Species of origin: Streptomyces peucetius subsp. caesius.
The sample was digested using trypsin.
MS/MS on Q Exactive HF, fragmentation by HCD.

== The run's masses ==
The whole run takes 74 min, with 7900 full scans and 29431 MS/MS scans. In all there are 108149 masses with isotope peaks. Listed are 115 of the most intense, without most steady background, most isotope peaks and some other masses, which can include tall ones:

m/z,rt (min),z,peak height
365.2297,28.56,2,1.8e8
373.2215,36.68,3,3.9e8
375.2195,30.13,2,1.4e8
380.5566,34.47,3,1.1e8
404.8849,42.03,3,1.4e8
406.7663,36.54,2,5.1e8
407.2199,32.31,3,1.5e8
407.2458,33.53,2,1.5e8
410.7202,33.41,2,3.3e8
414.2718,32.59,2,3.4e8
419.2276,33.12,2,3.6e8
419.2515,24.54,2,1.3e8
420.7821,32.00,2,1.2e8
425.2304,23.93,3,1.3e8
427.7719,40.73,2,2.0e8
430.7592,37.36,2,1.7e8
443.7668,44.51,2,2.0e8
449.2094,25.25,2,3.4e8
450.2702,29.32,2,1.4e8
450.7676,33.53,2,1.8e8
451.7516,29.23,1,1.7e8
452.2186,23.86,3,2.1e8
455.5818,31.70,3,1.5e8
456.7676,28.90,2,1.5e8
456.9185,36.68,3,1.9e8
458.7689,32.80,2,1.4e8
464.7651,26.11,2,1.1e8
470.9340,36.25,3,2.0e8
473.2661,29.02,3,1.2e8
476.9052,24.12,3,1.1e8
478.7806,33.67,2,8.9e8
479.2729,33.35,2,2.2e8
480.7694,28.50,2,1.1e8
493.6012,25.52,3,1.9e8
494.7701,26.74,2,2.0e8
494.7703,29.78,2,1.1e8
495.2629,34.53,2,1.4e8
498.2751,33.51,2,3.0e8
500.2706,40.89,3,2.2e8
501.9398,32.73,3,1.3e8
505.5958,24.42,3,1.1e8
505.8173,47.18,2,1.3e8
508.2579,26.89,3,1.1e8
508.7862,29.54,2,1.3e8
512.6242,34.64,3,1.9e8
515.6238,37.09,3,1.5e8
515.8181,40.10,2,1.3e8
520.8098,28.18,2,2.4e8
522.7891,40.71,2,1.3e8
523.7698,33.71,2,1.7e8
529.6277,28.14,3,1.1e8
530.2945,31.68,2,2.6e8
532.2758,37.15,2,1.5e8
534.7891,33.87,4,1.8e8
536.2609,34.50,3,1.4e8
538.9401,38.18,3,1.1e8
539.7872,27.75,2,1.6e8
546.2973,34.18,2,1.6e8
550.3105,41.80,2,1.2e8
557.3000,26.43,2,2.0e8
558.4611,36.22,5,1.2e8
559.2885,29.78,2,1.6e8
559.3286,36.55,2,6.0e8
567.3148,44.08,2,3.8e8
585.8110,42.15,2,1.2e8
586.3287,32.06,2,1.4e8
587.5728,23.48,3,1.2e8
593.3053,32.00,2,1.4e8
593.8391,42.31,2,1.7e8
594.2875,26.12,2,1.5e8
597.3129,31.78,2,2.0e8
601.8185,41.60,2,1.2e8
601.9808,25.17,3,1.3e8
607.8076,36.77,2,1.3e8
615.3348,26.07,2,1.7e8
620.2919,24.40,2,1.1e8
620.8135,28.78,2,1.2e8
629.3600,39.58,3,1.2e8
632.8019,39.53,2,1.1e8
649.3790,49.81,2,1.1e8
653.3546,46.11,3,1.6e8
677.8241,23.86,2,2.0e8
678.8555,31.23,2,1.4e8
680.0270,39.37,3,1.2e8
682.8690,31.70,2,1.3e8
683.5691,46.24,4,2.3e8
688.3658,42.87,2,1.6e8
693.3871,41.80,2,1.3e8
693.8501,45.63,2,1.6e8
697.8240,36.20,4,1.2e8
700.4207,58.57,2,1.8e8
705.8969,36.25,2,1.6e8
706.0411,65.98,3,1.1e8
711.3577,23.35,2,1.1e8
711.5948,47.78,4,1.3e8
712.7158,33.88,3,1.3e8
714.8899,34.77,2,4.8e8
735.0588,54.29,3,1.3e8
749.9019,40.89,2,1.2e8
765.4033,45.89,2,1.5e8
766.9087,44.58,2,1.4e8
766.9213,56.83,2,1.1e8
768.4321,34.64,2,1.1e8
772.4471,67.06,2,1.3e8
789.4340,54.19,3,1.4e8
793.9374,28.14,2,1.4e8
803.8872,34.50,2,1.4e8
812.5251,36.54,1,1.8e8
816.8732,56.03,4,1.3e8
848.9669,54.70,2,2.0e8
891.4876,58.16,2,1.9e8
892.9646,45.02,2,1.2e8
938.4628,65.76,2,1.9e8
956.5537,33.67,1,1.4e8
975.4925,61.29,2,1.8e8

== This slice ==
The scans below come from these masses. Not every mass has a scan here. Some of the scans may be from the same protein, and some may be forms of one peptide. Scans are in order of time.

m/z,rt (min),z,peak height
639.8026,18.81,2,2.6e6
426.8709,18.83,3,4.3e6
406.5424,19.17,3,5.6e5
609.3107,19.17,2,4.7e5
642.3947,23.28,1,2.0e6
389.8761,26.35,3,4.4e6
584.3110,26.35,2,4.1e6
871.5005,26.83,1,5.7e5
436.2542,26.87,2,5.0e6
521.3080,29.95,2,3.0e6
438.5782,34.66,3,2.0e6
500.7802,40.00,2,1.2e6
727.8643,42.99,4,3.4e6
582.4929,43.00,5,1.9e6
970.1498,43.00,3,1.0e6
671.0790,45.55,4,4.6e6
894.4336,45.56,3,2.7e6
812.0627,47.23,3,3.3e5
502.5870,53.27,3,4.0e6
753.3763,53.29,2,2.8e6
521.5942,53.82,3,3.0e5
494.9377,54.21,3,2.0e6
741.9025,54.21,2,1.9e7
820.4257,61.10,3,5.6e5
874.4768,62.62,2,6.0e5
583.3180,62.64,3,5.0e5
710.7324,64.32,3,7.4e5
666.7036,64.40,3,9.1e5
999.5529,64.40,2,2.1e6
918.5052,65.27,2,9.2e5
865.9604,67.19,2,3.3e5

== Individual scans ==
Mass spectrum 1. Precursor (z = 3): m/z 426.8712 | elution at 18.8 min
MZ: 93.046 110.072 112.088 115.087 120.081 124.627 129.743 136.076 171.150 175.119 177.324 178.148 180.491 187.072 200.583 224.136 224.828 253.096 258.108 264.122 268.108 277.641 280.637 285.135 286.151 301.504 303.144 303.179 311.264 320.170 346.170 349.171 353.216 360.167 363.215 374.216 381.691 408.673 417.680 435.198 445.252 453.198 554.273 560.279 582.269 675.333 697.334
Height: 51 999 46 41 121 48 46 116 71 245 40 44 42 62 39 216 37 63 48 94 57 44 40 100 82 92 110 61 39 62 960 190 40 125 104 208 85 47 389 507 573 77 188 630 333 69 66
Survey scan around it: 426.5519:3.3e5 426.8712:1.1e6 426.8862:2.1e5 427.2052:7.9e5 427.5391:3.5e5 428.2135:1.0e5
Peak labels: y1 +R (175.119), y2 +Q (303.179), y3 +A (374.216), y4 +A (445.252), y5 +D (560.279), y6 +H (697.334), y6++ (349.171), b2 +YR (320.170), b3 +D (435.198), b4 +F (582.269), b5++ +H (360.167), b6++ +D (417.680), b7++ +A (453.198), y2-NH3 (286.151), b2-NH3 (303.144), b6-H2O++ (408.673), a4 (554.273), internal DA (187.072), internal DAA (258.108), internal FH (285.135), imm(H) (110.072), imm(R-NH3) (112.088), imm(F) (120.081), imm(Y) (136.076)
Peptide: YRDFHDAAQR (confidence 0.99)
From: Xaa-Pro aminopeptidase (OGH68_18235, A0ABY6IHQ5)

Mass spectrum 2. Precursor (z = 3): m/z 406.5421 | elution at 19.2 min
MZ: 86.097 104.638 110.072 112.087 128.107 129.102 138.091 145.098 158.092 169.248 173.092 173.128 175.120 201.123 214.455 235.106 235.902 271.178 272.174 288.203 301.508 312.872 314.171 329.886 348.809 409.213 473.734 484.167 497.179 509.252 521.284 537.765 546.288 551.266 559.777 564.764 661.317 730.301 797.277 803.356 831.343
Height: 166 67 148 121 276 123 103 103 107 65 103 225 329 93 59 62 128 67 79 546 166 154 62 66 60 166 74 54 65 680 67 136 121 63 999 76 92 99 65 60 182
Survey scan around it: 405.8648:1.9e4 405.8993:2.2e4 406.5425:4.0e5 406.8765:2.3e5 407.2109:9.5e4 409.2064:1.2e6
Peak labels: y1 +R (175.120), y2 +L (288.203), y4 +EE (546.288), y5 +D (661.317), y6++ +R (409.213), y7++ +E (473.734), y8++ +A (509.252), y9++ +T (559.777), b2 +VT (201.123), y1-NH3 (158.092), y2-NH3 (271.178), y9-NH3++ (551.266), a2 (173.128), internal TA-CO (145.098), internal TA (173.092), imm(L/I) (86.097), imm(R-NH3) (112.087)
Peptide: VTAERDEELR (confidence 0.99)
From: Xaa-Pro aminopeptidase (OGH68_18235, A0ABY6IHQ5)

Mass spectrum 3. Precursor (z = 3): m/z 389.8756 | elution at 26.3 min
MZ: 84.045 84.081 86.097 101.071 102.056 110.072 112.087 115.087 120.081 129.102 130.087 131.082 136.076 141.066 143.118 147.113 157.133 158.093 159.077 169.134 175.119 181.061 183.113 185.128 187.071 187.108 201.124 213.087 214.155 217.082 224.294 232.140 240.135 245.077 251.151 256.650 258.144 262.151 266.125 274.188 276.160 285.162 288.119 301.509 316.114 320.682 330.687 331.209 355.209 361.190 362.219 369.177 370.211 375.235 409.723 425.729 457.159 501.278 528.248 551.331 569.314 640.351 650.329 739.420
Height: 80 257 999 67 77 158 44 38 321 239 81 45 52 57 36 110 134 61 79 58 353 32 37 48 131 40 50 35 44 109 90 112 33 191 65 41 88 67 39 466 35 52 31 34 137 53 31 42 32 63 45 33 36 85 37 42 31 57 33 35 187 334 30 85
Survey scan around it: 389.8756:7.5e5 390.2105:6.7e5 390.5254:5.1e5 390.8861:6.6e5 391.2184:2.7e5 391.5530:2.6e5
Peak labels: y1 +R (175.119), y2 +S (262.151), y3 +L (375.235), y4++ +H (256.650), y5 +G (569.314), y5++ (285.162), y6 +A (640.351), y6++ (320.682), y7 +V (739.420), y7++ (370.211), b2 +IA (185.128), y1-NH3 (158.093), y5-H2O++ (276.160), y8-H2O++ (425.729), a2 (157.133), internal AD-CO (159.077), internal LS-H2O (183.113), internal AD (187.071), internal LS (201.124), internal DE-CO (217.082), internal DE (245.077), internal HL (251.151), internal AGH (266.125), internal ADE (316.114), imm(E-H2O) (84.045), imm(L/I) (86.097), imm(E) (102.056), imm(H) (110.072), imm(R-NH3) (112.087)
Peptide: IADEVAGHLSR (confidence 0.99)

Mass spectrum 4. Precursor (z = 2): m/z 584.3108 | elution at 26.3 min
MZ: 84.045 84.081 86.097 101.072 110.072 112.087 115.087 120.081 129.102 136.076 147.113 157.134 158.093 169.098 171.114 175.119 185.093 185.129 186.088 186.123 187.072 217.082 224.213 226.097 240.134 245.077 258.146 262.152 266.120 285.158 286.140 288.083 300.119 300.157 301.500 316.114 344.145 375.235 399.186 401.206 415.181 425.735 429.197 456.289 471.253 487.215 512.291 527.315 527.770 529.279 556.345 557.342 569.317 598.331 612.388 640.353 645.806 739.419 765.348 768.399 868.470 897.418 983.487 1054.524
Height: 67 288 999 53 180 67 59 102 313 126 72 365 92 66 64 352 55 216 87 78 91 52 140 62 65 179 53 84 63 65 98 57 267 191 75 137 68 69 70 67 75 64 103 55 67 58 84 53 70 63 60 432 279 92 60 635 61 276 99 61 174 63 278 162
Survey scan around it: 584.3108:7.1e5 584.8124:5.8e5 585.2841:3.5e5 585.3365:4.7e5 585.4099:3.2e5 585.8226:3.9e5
Same neutral mass as scan 3, in a different charge state and at about the same time. The peaks in common include scan 3's b2, y1, y2, y3, y5, y5++, y6 and y7.
Peak labels: y1 +R (175.119), y2 +S (262.152), y3 +L (375.235), y4 +H (512.291), y5 +G (569.317), y5++ (285.158), y6 +A (640.353), y7 +V (739.419), y8 +E (868.470), y9 +D (983.487), y10 +A (1054.524), y10++ (527.770), b2 +IA (185.129), b3 +D (300.157), b4 +E (429.197), y1-NH3 (158.093), y8-H2O++ (425.735), a2 (157.134), a4 (401.206), internal VA (171.114), internal AD (187.072), internal DE-CO (217.082), internal DE (245.077), internal ADE (316.114), internal DEV (344.145), internal ADEV (415.181), imm(E-H2O) (84.045), imm(L/I) (86.097), imm(H) (110.072), imm(R-NH3) (112.087)
Peptide: IADEVAGHLSR (confidence 0.99)

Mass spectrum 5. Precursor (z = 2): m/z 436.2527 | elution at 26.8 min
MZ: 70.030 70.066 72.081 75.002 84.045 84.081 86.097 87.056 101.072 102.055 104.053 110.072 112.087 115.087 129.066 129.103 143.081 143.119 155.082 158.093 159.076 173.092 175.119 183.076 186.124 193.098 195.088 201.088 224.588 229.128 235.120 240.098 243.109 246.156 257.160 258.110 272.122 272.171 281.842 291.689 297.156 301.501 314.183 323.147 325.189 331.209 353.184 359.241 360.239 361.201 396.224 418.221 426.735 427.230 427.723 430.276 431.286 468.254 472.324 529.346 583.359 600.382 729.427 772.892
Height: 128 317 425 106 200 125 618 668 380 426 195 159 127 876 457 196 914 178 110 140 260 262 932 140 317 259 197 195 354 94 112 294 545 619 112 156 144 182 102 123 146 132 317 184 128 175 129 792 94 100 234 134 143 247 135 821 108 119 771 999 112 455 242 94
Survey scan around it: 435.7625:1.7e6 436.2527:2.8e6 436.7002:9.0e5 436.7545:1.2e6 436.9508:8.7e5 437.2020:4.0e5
Peak labels: y1 +R (175.119), y2 +A (246.156), y3 +L (359.241), y4 +I (472.324), y5 +Q (600.382), y6 +E (729.427), b2 +AA (143.081), b3 +E (272.122), y1-NH3 (158.093), y2-NH3 (229.128), y5-NH3 (583.359), a2 (115.087), imm(E-H2O) (84.045), imm(L/I) (86.097), imm(Q) (101.072), imm(E) (102.055), imm(R-NH3) (112.087)
Peptide: AAEQILAR (confidence 0.99)

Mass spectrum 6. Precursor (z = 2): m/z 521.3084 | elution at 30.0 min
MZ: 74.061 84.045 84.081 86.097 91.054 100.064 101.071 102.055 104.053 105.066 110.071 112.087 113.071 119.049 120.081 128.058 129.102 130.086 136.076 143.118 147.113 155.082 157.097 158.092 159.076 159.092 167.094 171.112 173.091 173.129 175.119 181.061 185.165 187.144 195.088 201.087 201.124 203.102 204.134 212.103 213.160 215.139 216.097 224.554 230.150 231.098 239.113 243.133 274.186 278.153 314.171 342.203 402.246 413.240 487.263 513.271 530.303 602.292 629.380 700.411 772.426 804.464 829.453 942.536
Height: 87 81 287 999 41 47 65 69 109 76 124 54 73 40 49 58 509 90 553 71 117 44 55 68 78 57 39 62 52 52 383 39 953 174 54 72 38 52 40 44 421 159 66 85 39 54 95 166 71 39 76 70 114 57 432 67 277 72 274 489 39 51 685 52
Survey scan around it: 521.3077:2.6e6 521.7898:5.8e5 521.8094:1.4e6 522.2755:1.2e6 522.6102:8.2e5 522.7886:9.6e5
Peak labels: y1 +R (175.119), y2 +V (274.186), y3 +Q (402.246), y4 +Q (530.303), y5 +V (629.380), y6 +A (700.411), y7 +E (829.453), y8 +L (942.536), b2 +VL (213.160), b3 +E (342.203), b4 +A (413.240), y1-NH3 (158.092), a2 (185.165), internal AV-CO (143.118), internal AV (171.112), internal EA-CO (173.091), internal EA (201.087), internal LE-CO (215.139), internal LE (243.133), internal LEA (314.171), imm(E-H2O) (84.045), imm(L/I) (86.097), imm(Q) (101.071), imm(E) (102.055), imm(R-NH3) (112.087)
Peptide: VLEAVQQVR (confidence 0.99)

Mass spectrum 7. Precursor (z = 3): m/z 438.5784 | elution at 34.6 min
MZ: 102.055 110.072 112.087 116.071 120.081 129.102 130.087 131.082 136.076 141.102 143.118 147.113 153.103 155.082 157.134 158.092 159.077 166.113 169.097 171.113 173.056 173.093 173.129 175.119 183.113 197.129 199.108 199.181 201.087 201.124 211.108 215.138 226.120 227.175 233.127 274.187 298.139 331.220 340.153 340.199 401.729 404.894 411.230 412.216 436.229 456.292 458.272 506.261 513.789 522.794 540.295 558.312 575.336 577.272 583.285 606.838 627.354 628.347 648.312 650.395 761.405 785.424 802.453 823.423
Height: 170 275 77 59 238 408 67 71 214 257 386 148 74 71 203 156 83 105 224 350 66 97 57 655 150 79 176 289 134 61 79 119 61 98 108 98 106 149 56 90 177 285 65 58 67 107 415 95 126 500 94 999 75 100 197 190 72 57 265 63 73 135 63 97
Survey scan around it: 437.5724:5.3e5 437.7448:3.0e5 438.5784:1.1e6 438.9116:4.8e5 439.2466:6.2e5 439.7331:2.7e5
Peak labels: y1 +R (175.119), y2 +R (331.220), y2++ (166.113), y7 (802.453), y7++ (401.729), y8++ +I (458.272), y9++ +E (522.794), y10++ +A (558.312), y11++ +P (606.838), y11+++ (404.894), b2 +TP (199.108), y1-NH3 (158.092), y5-NH3 (627.354), y7-NH3 (785.424), y9-H2O++ (513.789), a2 (171.113), internal PAE (298.139), imm(E) (102.055), imm(R-NH3) (112.087)
Peptide: TPAEISAALERR (confidence 0.99)

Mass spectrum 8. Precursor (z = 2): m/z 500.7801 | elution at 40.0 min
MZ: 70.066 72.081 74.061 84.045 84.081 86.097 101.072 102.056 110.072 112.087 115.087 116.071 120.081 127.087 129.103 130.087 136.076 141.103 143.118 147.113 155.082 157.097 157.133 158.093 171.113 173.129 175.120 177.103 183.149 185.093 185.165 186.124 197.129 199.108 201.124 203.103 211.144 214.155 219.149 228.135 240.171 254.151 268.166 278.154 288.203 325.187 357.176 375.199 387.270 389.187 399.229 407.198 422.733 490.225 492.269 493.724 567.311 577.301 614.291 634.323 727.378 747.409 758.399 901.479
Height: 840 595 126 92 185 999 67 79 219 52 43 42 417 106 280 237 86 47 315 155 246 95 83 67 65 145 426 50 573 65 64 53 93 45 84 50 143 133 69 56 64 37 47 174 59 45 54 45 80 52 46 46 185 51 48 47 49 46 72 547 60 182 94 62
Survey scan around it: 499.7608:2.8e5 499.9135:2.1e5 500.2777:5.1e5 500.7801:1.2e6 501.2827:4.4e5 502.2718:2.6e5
Peak labels: y1 +K (147.113), y2 +M (278.154), y3 +E (407.198), y5 +GI (577.301), y6 +G (634.323), y7 +I (747.409), y8++ +P (422.733), y9 +G (901.479), b2 +VG (157.097), b3 +P (254.151), y1-NH3 (130.087), y3-H2O (389.187), a2 (129.103), p-NH3++ (492.269), internal GP-CO (127.087), internal IG-CO (143.118), internal GP (155.082), internal IG (171.113), internal PI-CO (183.149), internal PI (211.144), internal IGG (228.135), internal GPI (268.166), internal GPIG (325.187), internal GGIE (357.176), internal PIGGIE (567.311), imm(P) (70.066), imm(V) (72.081), imm(E-H2O) (84.045), imm(K-NH3) (84.081), imm(L/I) (86.097), imm(E) (102.056)
Peptide: VGPIGGIEMK (confidence 0.99)
From: endopeptidase La (OGH68_24330, A0ABY6IBA6)

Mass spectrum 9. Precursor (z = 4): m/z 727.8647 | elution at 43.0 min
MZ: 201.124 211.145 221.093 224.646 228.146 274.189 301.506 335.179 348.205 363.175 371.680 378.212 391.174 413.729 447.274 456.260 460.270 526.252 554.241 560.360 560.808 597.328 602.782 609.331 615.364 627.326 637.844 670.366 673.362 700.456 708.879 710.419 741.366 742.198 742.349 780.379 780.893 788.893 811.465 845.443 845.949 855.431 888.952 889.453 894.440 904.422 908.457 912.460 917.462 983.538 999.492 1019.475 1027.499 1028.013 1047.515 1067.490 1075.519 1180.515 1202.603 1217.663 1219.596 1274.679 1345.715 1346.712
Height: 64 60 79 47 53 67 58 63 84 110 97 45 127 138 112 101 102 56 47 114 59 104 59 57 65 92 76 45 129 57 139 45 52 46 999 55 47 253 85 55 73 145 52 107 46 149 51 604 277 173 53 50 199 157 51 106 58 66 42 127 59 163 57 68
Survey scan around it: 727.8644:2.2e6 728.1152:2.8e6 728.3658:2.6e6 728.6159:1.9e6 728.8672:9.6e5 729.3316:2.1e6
Peak labels: y2 +VR (274.189), y3 +W (460.270), y4 +H (597.328), y5 +L (710.419), y6 +T (811.465), y8 +AT (983.538), y9++ +H (560.808), y10 +P (1217.663), y10++ (609.331), y11 +G (1274.679), y11++ (637.844), y12 +A (1345.715), y12++ (673.362), y13++ +A (708.879), y14++ +C(+57.02) (788.893), y15++ +I (845.443), y16++ +S (888.952), y17++ +G (917.462), y19++ +GY (1027.499), y25+++ (894.440), b2 +AR (228.146), b4 +VE (456.260), b6 +GN (627.326), b7 +D (742.349), b7++ (371.680), b8 +I (855.431), b9 +G (912.460), b10 +Y (1075.519), y14-NH3++ (780.379), y17-H2O++ (908.457), internal SI (201.124), internal GY (221.093), y15++ isotope (845.949), y16++ isotope (889.453), y12 isotope (1346.712)
Peptide: ARVEGNDIGYGSIC(+57.02)AAGPHATTLHWVR (confidence 0.99)
From: Xaa-Pro aminopeptidase (OGH68_18235, A0ABY6IHQ5)

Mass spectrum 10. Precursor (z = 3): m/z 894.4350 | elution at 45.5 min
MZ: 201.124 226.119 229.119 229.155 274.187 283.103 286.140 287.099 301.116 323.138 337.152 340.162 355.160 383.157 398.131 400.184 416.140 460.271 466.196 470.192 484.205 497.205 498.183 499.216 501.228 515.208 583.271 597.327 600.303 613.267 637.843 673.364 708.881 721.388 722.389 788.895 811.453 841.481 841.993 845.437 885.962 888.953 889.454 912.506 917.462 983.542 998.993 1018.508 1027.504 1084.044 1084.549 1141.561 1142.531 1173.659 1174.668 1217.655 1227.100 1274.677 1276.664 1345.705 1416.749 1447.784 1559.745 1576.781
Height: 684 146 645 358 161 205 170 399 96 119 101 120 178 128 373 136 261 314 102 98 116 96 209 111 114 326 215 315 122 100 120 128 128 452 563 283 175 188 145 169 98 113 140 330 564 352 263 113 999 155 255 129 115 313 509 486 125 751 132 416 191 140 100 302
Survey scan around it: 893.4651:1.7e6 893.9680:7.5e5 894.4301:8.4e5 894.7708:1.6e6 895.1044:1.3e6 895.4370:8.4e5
Compared with scan 9, the neutral mass is about 227.15 Da lighter. Recurring here: scan 9's y12, y12++, y13++, y14++, y15++, y16++, y17++ and y19++. Shifted by that mass: that scan's b4 to 229.119 (b2 here), b6 to 400.184 (b4 here), b7 to 515.208 (b5 here).
Peak labels: y2 +VR (274.187), y3 +W (460.271), y4 +H (597.327), y6 +TL (811.453), y7 +T (912.506), y8 +A (983.542), y10 +PH (1217.655), y11 +G (1274.677), y11++ (637.843), y12 +A (1345.705), y12++ (673.364), y13 +A (1416.749), y13++ (708.881), y14 +C(+57.02) (1576.781), y14++ (788.895), y15++ +I (845.437), y16++ +S (888.953), y17++ +G (917.462), y18++ +Y (998.993), y19++ +G (1027.504), y20++ +I (1084.044), y21++ +D (1141.561), y23++ +GN (1227.100), b2 +VE (229.119), b3 +G (286.140), b4 +N (400.184), b5 +D (515.208), y14-NH3 (1559.745), y19-H2O++ (1018.508), b4-NH3 (383.157), b5-H2O (497.205), b5-NH3 (498.183), a2 (201.124), internal AGP (226.119), internal EGN-H2O (283.103), internal GND (287.099), internal EGN (301.116), internal EGND (416.140), y16++ isotope (889.454), y20++ isotope (1084.549)
Peptide: VEGNDIGYGSIC(+57.02)AAGPHATTLHWVR (confidence 0.99)
From: Xaa-Pro aminopeptidase (OGH68_18235, A0ABY6IHQ5)

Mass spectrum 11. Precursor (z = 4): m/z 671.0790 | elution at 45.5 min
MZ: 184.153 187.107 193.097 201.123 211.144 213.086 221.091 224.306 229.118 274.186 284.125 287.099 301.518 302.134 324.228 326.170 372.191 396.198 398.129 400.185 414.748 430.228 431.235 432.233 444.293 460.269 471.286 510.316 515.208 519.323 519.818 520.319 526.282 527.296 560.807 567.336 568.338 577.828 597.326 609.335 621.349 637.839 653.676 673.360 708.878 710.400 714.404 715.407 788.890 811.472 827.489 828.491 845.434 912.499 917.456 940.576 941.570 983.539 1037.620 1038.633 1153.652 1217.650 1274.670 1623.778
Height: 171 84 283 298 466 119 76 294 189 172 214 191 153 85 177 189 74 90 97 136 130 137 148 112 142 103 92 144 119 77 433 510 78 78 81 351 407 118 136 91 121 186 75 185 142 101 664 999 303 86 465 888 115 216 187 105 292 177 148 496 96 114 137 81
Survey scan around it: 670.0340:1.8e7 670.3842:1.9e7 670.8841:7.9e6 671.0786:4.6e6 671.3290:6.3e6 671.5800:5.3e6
Same neutral mass as scan 10, at another charge and at about the same time. Recurring here: that scan's y10, y11, y11++, y12++, y13++, y14++, y15++ and y17++.
Peak labels: y2 +VR (274.186), y3 +W (460.269), y4 +H (597.326), y5 +L (710.400), y7 +TT (912.499), y8 +A (983.539), y9++ +H (560.807), y10 +P (1217.650), y10++ (609.335), y11 +G (1274.670), y11++ (637.839), y12++ +A (673.360), y13++ +A (708.878), y14++ +C(+57.02) (788.890), y15++ +I (845.434), y17++ +GS (917.456), b2 +VE (229.118), b4 +GN (400.185), b5 +D (515.208), a2 (201.123), internal GND (287.099)
Peptide: VEGNDIGYGSIC(+57.02)AAGPHATTLHWVR (confidence 0.99)
From: Xaa-Pro aminopeptidase (OGH68_18235, A0ABY6IHQ5)
Likely co-fragmented peptide: VSDPIIFGHVVR [z=2] - b2 (187.107), b3 (302.134), y4 (510.316), y5 (567.336), y6 (714.404), y7 (827.489), y8 (940.576), y9 (1037.620)

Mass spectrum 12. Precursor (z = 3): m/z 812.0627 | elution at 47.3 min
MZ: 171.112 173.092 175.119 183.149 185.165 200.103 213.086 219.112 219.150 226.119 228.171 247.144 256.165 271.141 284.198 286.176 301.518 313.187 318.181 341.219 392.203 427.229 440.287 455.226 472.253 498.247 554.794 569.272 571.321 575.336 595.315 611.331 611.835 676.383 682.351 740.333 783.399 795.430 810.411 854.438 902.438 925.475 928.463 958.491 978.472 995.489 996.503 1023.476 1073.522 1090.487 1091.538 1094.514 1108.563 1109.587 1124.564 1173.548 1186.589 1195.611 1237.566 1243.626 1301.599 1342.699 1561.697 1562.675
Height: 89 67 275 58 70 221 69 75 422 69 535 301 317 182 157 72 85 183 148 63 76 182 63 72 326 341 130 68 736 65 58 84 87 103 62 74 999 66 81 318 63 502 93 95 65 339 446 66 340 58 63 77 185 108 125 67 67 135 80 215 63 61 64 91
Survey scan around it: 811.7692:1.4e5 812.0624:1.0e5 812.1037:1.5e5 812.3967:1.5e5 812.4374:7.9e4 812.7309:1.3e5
Peak labels: y1 +R (175.119), y5 (575.336), y6 +T (676.383), y8 +DH (928.463), y10 +NM (1173.548), y11 +Q (1301.599), y13 +EM (1561.697), y18++ (1023.476), y20++ +AA (1094.514), b2 +VF (247.144), b3 +A (318.181), y7-H2O (795.430), b12-H2O (1243.626), a2 (219.150)
Peptide: VFAAGADIKEMQNMDHTAMVVR (confidence 0.90)

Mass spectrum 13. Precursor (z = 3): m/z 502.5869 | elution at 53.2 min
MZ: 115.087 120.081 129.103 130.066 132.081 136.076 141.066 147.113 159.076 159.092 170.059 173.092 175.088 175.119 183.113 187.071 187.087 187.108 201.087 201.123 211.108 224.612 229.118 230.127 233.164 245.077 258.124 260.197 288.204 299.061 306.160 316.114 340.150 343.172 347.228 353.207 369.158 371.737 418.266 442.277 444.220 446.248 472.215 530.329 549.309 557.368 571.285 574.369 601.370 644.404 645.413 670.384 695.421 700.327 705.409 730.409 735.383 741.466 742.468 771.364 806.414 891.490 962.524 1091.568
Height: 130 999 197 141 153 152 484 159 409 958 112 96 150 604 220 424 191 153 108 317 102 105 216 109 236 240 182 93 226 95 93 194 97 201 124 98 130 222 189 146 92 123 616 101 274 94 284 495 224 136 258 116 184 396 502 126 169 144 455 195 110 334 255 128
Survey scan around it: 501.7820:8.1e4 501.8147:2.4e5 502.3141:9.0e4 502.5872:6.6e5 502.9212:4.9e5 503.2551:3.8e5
Peak labels: y1 +K (147.113), y2 +L (260.197), y3 +S (347.228), y4 +A (418.266), y5 +M (549.309), y6 +W (735.383), y7 +A (806.414), b3 +RAD (343.172), b4 +E (472.215), b5 +V (571.285), b6 +E (700.327), b7 +A (771.364), y1-H2O (129.103), y4-NH3++ (201.123), a4 (444.220), internal ADE (316.114), imm(W) (159.092)
Peptide: RADEVEAWMASLK (confidence 0.99)
From: Xaa-Pro aminopeptidase (OGH68_18235, A0ABY6IHQ5)

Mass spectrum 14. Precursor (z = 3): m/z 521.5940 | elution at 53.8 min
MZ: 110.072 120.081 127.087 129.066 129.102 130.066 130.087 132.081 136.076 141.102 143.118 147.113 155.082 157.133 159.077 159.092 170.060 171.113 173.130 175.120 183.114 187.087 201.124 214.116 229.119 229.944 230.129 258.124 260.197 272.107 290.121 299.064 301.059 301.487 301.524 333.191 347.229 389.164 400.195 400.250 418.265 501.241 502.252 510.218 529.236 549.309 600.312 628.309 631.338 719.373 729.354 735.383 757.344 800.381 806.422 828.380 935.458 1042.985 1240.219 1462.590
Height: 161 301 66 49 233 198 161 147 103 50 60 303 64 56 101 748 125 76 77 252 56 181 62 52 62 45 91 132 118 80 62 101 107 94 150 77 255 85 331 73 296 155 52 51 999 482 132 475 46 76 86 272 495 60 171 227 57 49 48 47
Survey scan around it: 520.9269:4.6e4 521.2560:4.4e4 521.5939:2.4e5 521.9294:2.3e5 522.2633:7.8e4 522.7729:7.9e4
Against scan 13, this peptide measures about 57.02 Da heavier. The peaks in common include that scan's y1, y2, y3, y4, y5, y6 and y7. Shifted by that mass: scan 13's b3 to 400.195, b4 to 529.236, b5 to 628.309, b6 to 757.344, b7 to 828.380.
Peak labels: y1 +K (147.113), y2 +L (260.197), y3 +S (347.229), y4 +A (418.265), y5 +M (549.309), y6 +W (735.383), y7 +A (806.422), y8 +E (935.458), b3 +(+57.02)-RAD (400.195), b4 +E (529.236), b5 +V (628.309), b6 +E (757.344), b7 +A (828.380), y1-H2O (129.102), y1-NH3 (130.087), y4-H2O (400.250), y4-NH3++ (201.124), a4 (501.241), a5 (600.312), a6 (729.354), internal AS (159.077), internal EV (229.119), internal AW-CO (230.129), internal AW (258.124), internal AWM (389.164), imm(W) (159.092)
Peptide: (+57.02)-RADEVEAWMASLK (confidence 0.65) / RAD(+57.02)EVEAWMASLK (confidence 0.05)
The site of the modification is ambiguous.
From: Xaa-Pro aminopeptidase (OGH68_18235, A0ABY6IHQ5), if the peptide is right

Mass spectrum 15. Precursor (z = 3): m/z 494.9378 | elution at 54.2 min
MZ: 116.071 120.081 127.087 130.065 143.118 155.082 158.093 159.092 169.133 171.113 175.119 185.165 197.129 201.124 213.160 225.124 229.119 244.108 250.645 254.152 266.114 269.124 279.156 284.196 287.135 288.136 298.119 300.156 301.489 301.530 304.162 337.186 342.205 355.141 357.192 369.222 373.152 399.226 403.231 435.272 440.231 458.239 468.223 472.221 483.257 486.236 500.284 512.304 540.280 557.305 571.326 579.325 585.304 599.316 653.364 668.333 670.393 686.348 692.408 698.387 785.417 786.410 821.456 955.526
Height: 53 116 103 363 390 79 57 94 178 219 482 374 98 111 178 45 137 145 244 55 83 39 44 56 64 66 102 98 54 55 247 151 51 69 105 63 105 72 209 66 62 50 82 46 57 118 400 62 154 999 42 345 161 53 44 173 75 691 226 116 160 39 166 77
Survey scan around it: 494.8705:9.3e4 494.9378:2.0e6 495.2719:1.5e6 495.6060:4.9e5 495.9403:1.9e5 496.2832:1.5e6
Peak labels: y1 +R (175.119), y2 +E (304.162), y3 +V (403.231), y4 +P (500.284), y4++ (250.645), y5 +G (557.305), y5++ (279.156), y6 +E (686.348), y7 +V (785.417), y9 +GL (955.526), b2 +LV (213.160), b3 +E (342.205), b5 +WG (585.304), b6 +L (698.387), y1-NH3 (158.093), y2-NH3 (287.135), y4-NH3 (483.257), y5-NH3 (540.280), y6-H2O (668.333), a2 (185.165), a6 (670.393), internal GP-CO (127.087), internal GL-CO (143.118), internal GP (155.082), internal PV-CO (169.133), internal GL (171.113), internal PV (197.129), internal VE-CO (201.124), internal VE (229.119), internal WG (244.108), internal GPV (254.152), internal EWG-H2O (355.141), internal WGL (357.192), internal EWG (373.152), internal GLVE (399.226), internal VEWG (472.221), internal EWGL (486.236), imm(W) (159.092)
Peptide: LVEWGLVEGPVER (confidence 0.99)
From: Xaa-Pro aminopeptidase (OGH68_18235, A0ABY6IHQ5)

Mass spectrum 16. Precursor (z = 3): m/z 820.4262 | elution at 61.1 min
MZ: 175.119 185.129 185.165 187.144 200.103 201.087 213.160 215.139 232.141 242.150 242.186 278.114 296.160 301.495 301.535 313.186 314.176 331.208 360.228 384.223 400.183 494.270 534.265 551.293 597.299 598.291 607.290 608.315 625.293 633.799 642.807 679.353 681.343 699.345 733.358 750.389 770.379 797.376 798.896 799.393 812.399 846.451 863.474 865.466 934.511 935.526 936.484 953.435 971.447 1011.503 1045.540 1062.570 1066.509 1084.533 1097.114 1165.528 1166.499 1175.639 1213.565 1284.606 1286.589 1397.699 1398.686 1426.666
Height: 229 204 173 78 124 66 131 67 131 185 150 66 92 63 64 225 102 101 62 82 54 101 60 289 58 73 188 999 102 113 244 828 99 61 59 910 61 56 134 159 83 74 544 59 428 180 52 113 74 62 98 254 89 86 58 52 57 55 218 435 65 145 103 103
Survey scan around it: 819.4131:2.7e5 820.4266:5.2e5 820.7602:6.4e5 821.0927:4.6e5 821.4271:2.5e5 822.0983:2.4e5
Peak labels: y1 +R (175.119), y2 +G (232.141), y3 +V (331.208), y4 +Y (494.270), y5 +G (551.293), y6 +G (608.315), y7 +A (679.353), y8 +A (750.389), y9 +L (863.474), y10 +A (934.511), y11 +Q (1062.570), y12 +L (1175.639), b6 (625.293), b10 (971.447), b11 +L (1084.533), b12 +E (1213.565), b12++ (607.290), b13 +A (1284.606), b13++ (642.807), b14 +L (1397.699), b14++ (699.345), b16++ +QA (798.896), y5-NH3 (534.265), y8-NH3 (733.358), y9-NH3 (846.451), y11-NH3 (1045.540), y18-H2O++ (865.466), b10-H2O (953.435), b11-H2O (1066.509), b12-H2O++ (598.291), b13-H2O++ (633.799), a6 (597.299), internal AL (185.129), internal TL-CO (187.144), internal QA (200.103), internal EA (201.087), internal TL (215.139), internal LQ (242.150), internal GGY (278.114), internal ALQ (313.186), internal ALQA (384.223), b16++ isotope (799.393)
Peptide: SDATLHSGTTLEALQALAAGGYVGR (confidence 0.99)
From: Bifunctional glutamine synthetase adenylyltransferase/adenylyl-removing enzyme (glnE, A0ABY6I7E2)

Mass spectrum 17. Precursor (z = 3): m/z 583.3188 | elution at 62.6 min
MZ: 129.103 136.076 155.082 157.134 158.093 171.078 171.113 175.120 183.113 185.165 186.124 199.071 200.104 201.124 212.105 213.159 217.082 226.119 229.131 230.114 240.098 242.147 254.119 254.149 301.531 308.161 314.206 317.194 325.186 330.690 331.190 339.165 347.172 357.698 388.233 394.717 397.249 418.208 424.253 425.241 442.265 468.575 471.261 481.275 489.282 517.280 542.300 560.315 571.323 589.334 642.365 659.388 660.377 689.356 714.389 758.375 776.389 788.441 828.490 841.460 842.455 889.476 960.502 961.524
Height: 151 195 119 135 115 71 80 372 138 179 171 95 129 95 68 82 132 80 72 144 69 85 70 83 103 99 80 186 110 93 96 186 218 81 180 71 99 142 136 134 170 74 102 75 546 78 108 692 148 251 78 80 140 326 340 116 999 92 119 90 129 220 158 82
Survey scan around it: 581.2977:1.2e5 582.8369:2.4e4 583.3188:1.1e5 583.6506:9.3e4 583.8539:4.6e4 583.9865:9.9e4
Peak labels: y1 +R (175.120), y3 +AA (317.194), y4 +A (388.233), y5 +T (489.282), y6 +A (560.315), y7 +E (689.356), y8 +S (776.389), y9 +L (889.476), y10 +A (960.502), b2 +QT (230.114), b4 +LV (442.265), b5 +F (589.334), b6 +A (660.377), b7 +Q (788.441), y1-NH3 (158.093), y2-NH3 (229.131), y5-H2O (471.261), y6-H2O (542.300), y8-H2O (758.375), b2-H2O (212.105), b3-H2O (325.186), b4-H2O (424.253), b4-NH3 (425.241), b5-H2O (571.323), b6-H2O (642.365), b8-H2O (841.460), b8-NH3 (842.455), internal LS-H2O (183.113), internal LV-CO (185.165), internal SE-H2O (199.071), internal AQ (200.104), internal LS (201.124), internal LV (213.159), internal SE (217.082), internal TLV (314.206), internal FAQ (347.172), internal FAQA (418.208)
Peptide: QTLVFAQALSEATAAAR (confidence 0.99)

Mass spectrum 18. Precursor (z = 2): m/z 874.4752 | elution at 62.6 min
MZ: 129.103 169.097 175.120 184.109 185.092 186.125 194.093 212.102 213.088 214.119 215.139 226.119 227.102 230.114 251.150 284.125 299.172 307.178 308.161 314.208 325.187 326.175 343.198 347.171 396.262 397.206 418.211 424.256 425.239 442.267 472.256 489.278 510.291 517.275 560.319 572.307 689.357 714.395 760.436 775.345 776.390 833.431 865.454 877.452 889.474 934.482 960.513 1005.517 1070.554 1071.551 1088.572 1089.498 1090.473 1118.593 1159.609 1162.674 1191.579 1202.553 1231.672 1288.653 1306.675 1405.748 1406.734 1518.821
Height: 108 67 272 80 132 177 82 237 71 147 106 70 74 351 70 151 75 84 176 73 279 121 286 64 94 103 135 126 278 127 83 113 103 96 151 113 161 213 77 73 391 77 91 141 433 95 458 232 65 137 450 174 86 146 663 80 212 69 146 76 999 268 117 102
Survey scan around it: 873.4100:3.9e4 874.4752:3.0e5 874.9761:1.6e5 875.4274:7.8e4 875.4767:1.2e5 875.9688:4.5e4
The same neutral mass as scan 17, in a different charge state and at about the same time. Shared peaks include scan 17's b4, y1, y5, y6, y7, y8, y9 and y10.
Peak labels: y1 +R (175.120), y5 (489.278), y6 +A (560.319), y7 +E (689.357), y8 +S (776.390), y9 +L (889.474), y10 +A (960.513), y11 +Q (1088.572), y12 +A (1159.609), y13 +F (1306.675), y14 +V (1405.748), y15 +L (1518.821), b2 +QT (230.114), b3 +L (343.198), b4 +V (442.267), y5-NH3 (472.256), y11-H2O (1070.554), y11-NH3 (1071.551), b2-H2O (212.102), b2-NH3 (213.088), b3-H2O (325.187), b3-NH3 (326.175), b4-H2O (424.256), b4-NH3 (425.239), b5-NH3 (572.307), internal AAA (214.119), internal TL (215.139), internal TLV (314.208), internal FAQ (347.171), internal FAQA (418.211)
Peptide: QTLVFAQALSEATAAAR (confidence 0.99)

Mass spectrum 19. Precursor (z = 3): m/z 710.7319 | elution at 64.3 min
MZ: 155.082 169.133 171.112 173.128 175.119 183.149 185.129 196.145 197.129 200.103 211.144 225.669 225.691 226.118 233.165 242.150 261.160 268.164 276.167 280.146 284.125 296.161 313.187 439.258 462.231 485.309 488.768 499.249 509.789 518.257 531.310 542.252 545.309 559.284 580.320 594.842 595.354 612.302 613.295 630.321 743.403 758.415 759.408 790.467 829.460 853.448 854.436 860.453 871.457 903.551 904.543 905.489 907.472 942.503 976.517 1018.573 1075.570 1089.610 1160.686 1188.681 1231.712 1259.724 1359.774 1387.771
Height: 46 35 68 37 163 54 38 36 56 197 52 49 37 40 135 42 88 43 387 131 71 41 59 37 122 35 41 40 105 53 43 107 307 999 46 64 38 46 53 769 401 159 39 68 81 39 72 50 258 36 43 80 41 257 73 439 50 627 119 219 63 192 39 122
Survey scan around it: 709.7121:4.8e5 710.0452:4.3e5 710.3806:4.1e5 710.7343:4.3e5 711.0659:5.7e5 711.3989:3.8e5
Peak labels: y1 +R (175.119), y2 +T (276.167), y4 +GE (462.231), y5 +P (559.284), y5++ (280.146), y6 +A (630.321), y7 +L (743.403), y8 +Q (871.457), y9 +A (942.503), b2 +IF (261.160), b4 +YR (580.320), b6 +PL (790.467), b7 +L (903.551), b8 +D (1018.573), b8++ (509.789), b9 +A (1089.610), b9++ (545.309), b10 +V (1188.681), b10++ (594.842), b11 +A (1259.724), b12 +Q (1387.771), y5-NH3 (542.252), y6-NH3 (613.295), y8-H2O (853.448), y8-NH3 (854.436), a2 (233.165), a10 (1160.686), a12 (1359.774), internal PG (155.082), internal AV (171.112), internal PL-CO (183.149), internal LA (185.129), internal AQ (200.103), internal PL (211.144), internal APG (226.118), internal QL (242.150), internal PGE (284.125), internal AQL (313.187), internal PLLD (439.258)
Peptide: IFYRPLLDAVAQLAPGETR (confidence 0.99)
From: Bifunctional glutamine synthetase adenylyltransferase/adenylyl-removing enzyme (glnE, A0ABY6I7E2)

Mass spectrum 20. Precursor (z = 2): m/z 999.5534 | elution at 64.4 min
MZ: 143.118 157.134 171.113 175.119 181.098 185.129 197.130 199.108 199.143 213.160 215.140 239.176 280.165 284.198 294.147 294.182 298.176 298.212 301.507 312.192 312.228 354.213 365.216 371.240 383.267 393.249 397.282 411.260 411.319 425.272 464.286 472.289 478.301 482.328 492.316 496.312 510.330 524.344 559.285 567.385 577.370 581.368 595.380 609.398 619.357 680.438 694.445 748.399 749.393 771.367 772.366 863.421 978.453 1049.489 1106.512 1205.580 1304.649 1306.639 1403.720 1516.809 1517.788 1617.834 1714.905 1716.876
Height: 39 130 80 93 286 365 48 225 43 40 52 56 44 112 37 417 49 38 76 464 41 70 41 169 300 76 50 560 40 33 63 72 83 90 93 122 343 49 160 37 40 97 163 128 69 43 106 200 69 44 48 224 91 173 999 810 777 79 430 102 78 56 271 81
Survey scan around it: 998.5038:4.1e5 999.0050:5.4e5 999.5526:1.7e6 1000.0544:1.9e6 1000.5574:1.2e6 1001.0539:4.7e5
Peak labels: y1 +R (175.119), y3 +PV (371.240), y4 +T (472.289), y5 +F (619.357), y6 +E (748.399), y7 +D (863.421), y8 +D (978.453), y9 +A (1049.489), y10 +G (1106.512), y11 +V (1205.580), y12 +V (1304.649), y13 +V (1403.720), y14 +L (1516.809), y16 +PT (1714.905), b2 +IA (185.129), b3 +V (284.198), b6 +PTL (595.380), b7 +V (694.445), y3-NH3 (354.213), b5-H2O (464.286), b6-H2O (577.370), a2 (157.134), a6 (567.385), internal AV-CO (143.118), internal AV (171.113), internal PT-H2O (181.098), internal VP (197.130), internal PT (199.108), internal VV (199.143), internal LV (213.160), internal TL (215.140), internal VPT-H2O (280.165), internal PTL-H2O (294.182), internal VPT (298.176), internal VVV (298.212), internal PTL (312.192), internal LVV (312.228), internal VPTL (411.260), internal PTLVV (510.330), internal PTLVVV (609.398)
Peptide: IAVPTLVVVGADDEFTPVR (confidence 0.99)

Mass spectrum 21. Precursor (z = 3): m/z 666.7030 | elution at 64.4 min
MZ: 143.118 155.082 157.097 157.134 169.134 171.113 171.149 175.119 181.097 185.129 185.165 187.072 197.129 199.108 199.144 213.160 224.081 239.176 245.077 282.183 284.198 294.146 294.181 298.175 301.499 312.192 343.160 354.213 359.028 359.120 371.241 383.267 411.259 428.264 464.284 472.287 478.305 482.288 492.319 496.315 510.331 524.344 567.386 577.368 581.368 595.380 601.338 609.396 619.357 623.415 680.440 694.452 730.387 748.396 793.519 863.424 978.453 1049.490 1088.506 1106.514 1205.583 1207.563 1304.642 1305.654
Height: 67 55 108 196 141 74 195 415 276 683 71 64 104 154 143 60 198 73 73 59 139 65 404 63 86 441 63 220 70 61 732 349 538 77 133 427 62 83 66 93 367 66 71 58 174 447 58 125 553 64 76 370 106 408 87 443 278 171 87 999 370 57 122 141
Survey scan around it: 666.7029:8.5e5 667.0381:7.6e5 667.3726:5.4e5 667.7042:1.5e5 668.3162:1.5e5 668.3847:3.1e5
Same neutral mass as scan 20, in a different charge state and at about the same time. Recurring here: scan 20's y5, y6, y7, y8, y9, y10, y11 and y12.
Peak labels: y1 +R (175.119), y3 +PV (371.241), y4 +T (472.287), y5 +F (619.357), y6 +E (748.396), y7 +D (863.424), y8 +D (978.453), y9 +A (1049.490), y10 +G (1106.514), y11 +V (1205.583), y12 +V (1304.642), b2 +IA (185.129), b3 +V (284.198), b6 +PTL (595.380), b7 +V (694.452), b8 +V (793.519), y3-NH3 (354.213), y5-H2O (601.338), y6-H2O (730.387), y10-H2O (1088.506), b5-H2O (464.284), b6-H2O (577.368), a2 (157.134), a6 (567.386), internal AV-CO (143.118), internal VG (157.097), internal VP-CO (169.134), internal AV (171.113), internal VV-CO (171.149), internal PT-H2O (181.097), internal LV-CO (185.165), internal AD (187.072), internal VP (197.129), internal PT (199.108), internal VV (199.144), internal LV (213.160), internal DE (245.077), internal PTL-H2O (294.181), internal VPT (298.175), internal PTL (312.192), internal VGAD (343.160), internal GADD (359.120), internal VPTL (411.259), internal PTLVV (510.331), internal PTLVVV (609.396), y12 isotope (1305.654)
Peptide: IAVPTLVVVGADDEFTPVR (confidence 0.99)

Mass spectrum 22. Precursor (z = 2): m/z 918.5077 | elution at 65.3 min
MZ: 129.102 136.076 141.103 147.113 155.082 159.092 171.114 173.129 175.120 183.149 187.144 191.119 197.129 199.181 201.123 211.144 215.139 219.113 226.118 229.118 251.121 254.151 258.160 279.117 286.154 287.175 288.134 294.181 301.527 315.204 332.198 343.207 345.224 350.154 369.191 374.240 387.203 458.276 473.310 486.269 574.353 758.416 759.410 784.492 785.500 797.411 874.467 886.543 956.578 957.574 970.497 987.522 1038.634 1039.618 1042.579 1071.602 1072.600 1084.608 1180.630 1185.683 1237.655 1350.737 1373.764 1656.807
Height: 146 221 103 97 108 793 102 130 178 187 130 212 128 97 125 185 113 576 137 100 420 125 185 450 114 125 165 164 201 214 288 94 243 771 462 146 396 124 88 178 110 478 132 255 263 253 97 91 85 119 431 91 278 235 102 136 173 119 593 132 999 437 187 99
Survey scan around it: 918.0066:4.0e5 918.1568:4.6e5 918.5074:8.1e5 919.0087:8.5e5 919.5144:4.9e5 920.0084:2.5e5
Peak labels: y1 +R (175.120), y3 +VA (345.224), y8 (758.416), y10 +PD (970.497), y12 +PL (1180.630), y13 +G (1237.655), y14 +L (1350.737), b2 +VT (201.123), b3 +W (387.203), b4 +V (486.269), b3-H2O (369.191), a2 (173.129), a4 (458.276), imm(W) (159.092)
Peptide: VTWVLGPLPDGLAGDVAR (confidence 0.99)

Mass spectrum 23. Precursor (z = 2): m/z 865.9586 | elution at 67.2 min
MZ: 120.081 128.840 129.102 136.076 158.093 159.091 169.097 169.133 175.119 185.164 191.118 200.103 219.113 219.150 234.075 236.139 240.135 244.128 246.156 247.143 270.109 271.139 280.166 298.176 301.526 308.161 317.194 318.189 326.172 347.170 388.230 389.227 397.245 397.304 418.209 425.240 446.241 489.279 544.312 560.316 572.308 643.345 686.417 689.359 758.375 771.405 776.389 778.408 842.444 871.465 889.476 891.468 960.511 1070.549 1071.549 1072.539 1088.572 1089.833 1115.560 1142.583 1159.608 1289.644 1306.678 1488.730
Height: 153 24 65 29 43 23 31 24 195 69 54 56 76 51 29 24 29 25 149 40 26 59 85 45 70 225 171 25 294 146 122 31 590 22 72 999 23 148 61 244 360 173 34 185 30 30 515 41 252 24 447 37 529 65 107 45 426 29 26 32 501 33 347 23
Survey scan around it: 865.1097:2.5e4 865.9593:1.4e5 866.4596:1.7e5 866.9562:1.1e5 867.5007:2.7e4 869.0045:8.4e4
Compared with scan 17, the neutral mass is about 17.03 Da lighter. Shared peaks include that scan's y3, y4, y5, y6, y7, y8, y9 and y10. Shifted by that mass: scan 17's b4 to 425.240, b5 to 572.308, b6 to 643.345, b7 to 771.405.
Peak labels: y1 +R (175.119), y2 +A (246.156), y3 +A (317.194), y4 +A (388.230), y5 +T (489.279), y6 +A (560.316), y7 +E (689.359), y8 +S (776.389), y9 +L (889.476), y10 +A (960.511), y11 +Q (1088.572), y12 +A (1159.608), y13 +F (1306.678), b3 +(-17.03)-QTL (326.172), b4 +V (425.240), b5 +F (572.308), b6 +A (643.345), b7 +Q (771.405), b8 +A (842.444), y1-NH3 (158.093), y8-H2O (758.375), y9-H2O (871.465), y11-NH3 (1071.549), y12-NH3 (1142.583), y13-NH3 (1289.644), b3-H2O (308.161), a3 (298.176), a4 (397.245), a5 (544.312), internal FA-CO (191.118), internal AQ (200.103), internal FA (219.113), internal VF-CO (219.150), internal ATA (244.128), internal VF (247.143), internal AQA (271.139), internal FAQ (347.170), internal FAQA (418.209), internal VFAQ (446.241), imm(F) (120.081)
Peptide: (-17.03)-QTLVFAQALSEATAAAR (confidence 0.99)

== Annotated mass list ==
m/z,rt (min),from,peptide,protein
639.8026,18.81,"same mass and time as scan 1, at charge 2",YRDFHDAAQR,Xaa-Pro aminopeptidase (A0ABY6IHQ5)
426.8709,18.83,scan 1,YRDFHDAAQR,Xaa-Pro aminopeptidase (A0ABY6IHQ5)
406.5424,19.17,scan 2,VTAERDEELR,Xaa-Pro aminopeptidase (A0ABY6IHQ5)
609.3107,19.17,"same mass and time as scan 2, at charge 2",VTAERDEELR,Xaa-Pro aminopeptidase (A0ABY6IHQ5)
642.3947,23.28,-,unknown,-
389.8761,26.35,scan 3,IADEVAGHLSR,-
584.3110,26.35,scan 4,IADEVAGHLSR,-
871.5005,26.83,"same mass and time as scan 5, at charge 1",AAEQILAR,-
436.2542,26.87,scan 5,AAEQILAR,-
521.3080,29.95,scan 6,VLEAVQQVR,-
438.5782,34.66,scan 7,TPAEISAALERR,-
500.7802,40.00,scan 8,VGPIGGIEMK,endopeptidase La (A0ABY6IBA6)
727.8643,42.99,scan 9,ARVEGNDIGYGSIC(+57.02)AAGPHATTLHWVR,Xaa-Pro aminopeptidase (A0ABY6IHQ5)
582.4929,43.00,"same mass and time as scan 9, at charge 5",ARVEGNDIGYGSIC(+57.02)AAGPHATTLHWVR,Xaa-Pro aminopeptidase (A0ABY6IHQ5)
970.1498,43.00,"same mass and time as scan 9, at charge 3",ARVEGNDIGYGSIC(+57.02)AAGPHATTLHWVR,Xaa-Pro aminopeptidase (A0ABY6IHQ5)
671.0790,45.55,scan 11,VEGNDIGYGSIC(+57.02)AAGPHATTLHWVR,Xaa-Pro aminopeptidase (A0ABY6IHQ5)
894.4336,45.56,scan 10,VEGNDIGYGSIC(+57.02)AAGPHATTLHWVR,Xaa-Pro aminopeptidase (A0ABY6IHQ5)
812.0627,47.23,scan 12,VFAAGADIKEMQNMDHTAMVVR,-
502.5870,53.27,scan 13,RADEVEAWMASLK,Xaa-Pro aminopeptidase (A0ABY6IHQ5)
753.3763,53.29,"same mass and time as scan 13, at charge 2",RADEVEAWMASLK,Xaa-Pro aminopeptidase (A0ABY6IHQ5)
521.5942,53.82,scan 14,(+57.02)-RADEVEAWMASLK (uncertain),"Xaa-Pro aminopeptidase (A0ABY6IHQ5), if the peptide is right"
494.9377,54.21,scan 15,LVEWGLVEGPVER,Xaa-Pro aminopeptidase (A0ABY6IHQ5)
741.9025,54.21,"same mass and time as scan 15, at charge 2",LVEWGLVEGPVER,Xaa-Pro aminopeptidase (A0ABY6IHQ5)
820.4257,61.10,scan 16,SDATLHSGTTLEALQALAAGGYVGR,glnE
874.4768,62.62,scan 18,QTLVFAQALSEATAAAR,-
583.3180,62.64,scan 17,QTLVFAQALSEATAAAR,-
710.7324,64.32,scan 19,IFYRPLLDAVAQLAPGETR,glnE
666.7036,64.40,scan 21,IAVPTLVVVGADDEFTPVR,-
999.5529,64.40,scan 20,IAVPTLVVVGADDEFTPVR,-
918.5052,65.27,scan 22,VTWVLGPLPDGLAGDVAR,-
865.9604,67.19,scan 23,(-17.03)-QTLVFAQALSEATAAAR,-

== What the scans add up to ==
- Scans 1, 2, 9, 10, 11, 13 and 15: 6 peptides of Xaa-Pro aminopeptidase (OGH68_18235, A0ABY6IHQ5). These scans cover residues 196-205, 260-286, 351-360, 366-378 and 470-482 of its 485 residues. Scan 14 may belong here too.
- Scans 16 and 19: 2 peptides of Bifunctional glutamine synthetase adenylyltransferase/adenylyl-removing enzyme (glnE, A0ABY6I7E2). These scans cover residues 378-402 and 475-493 of its 995 residues.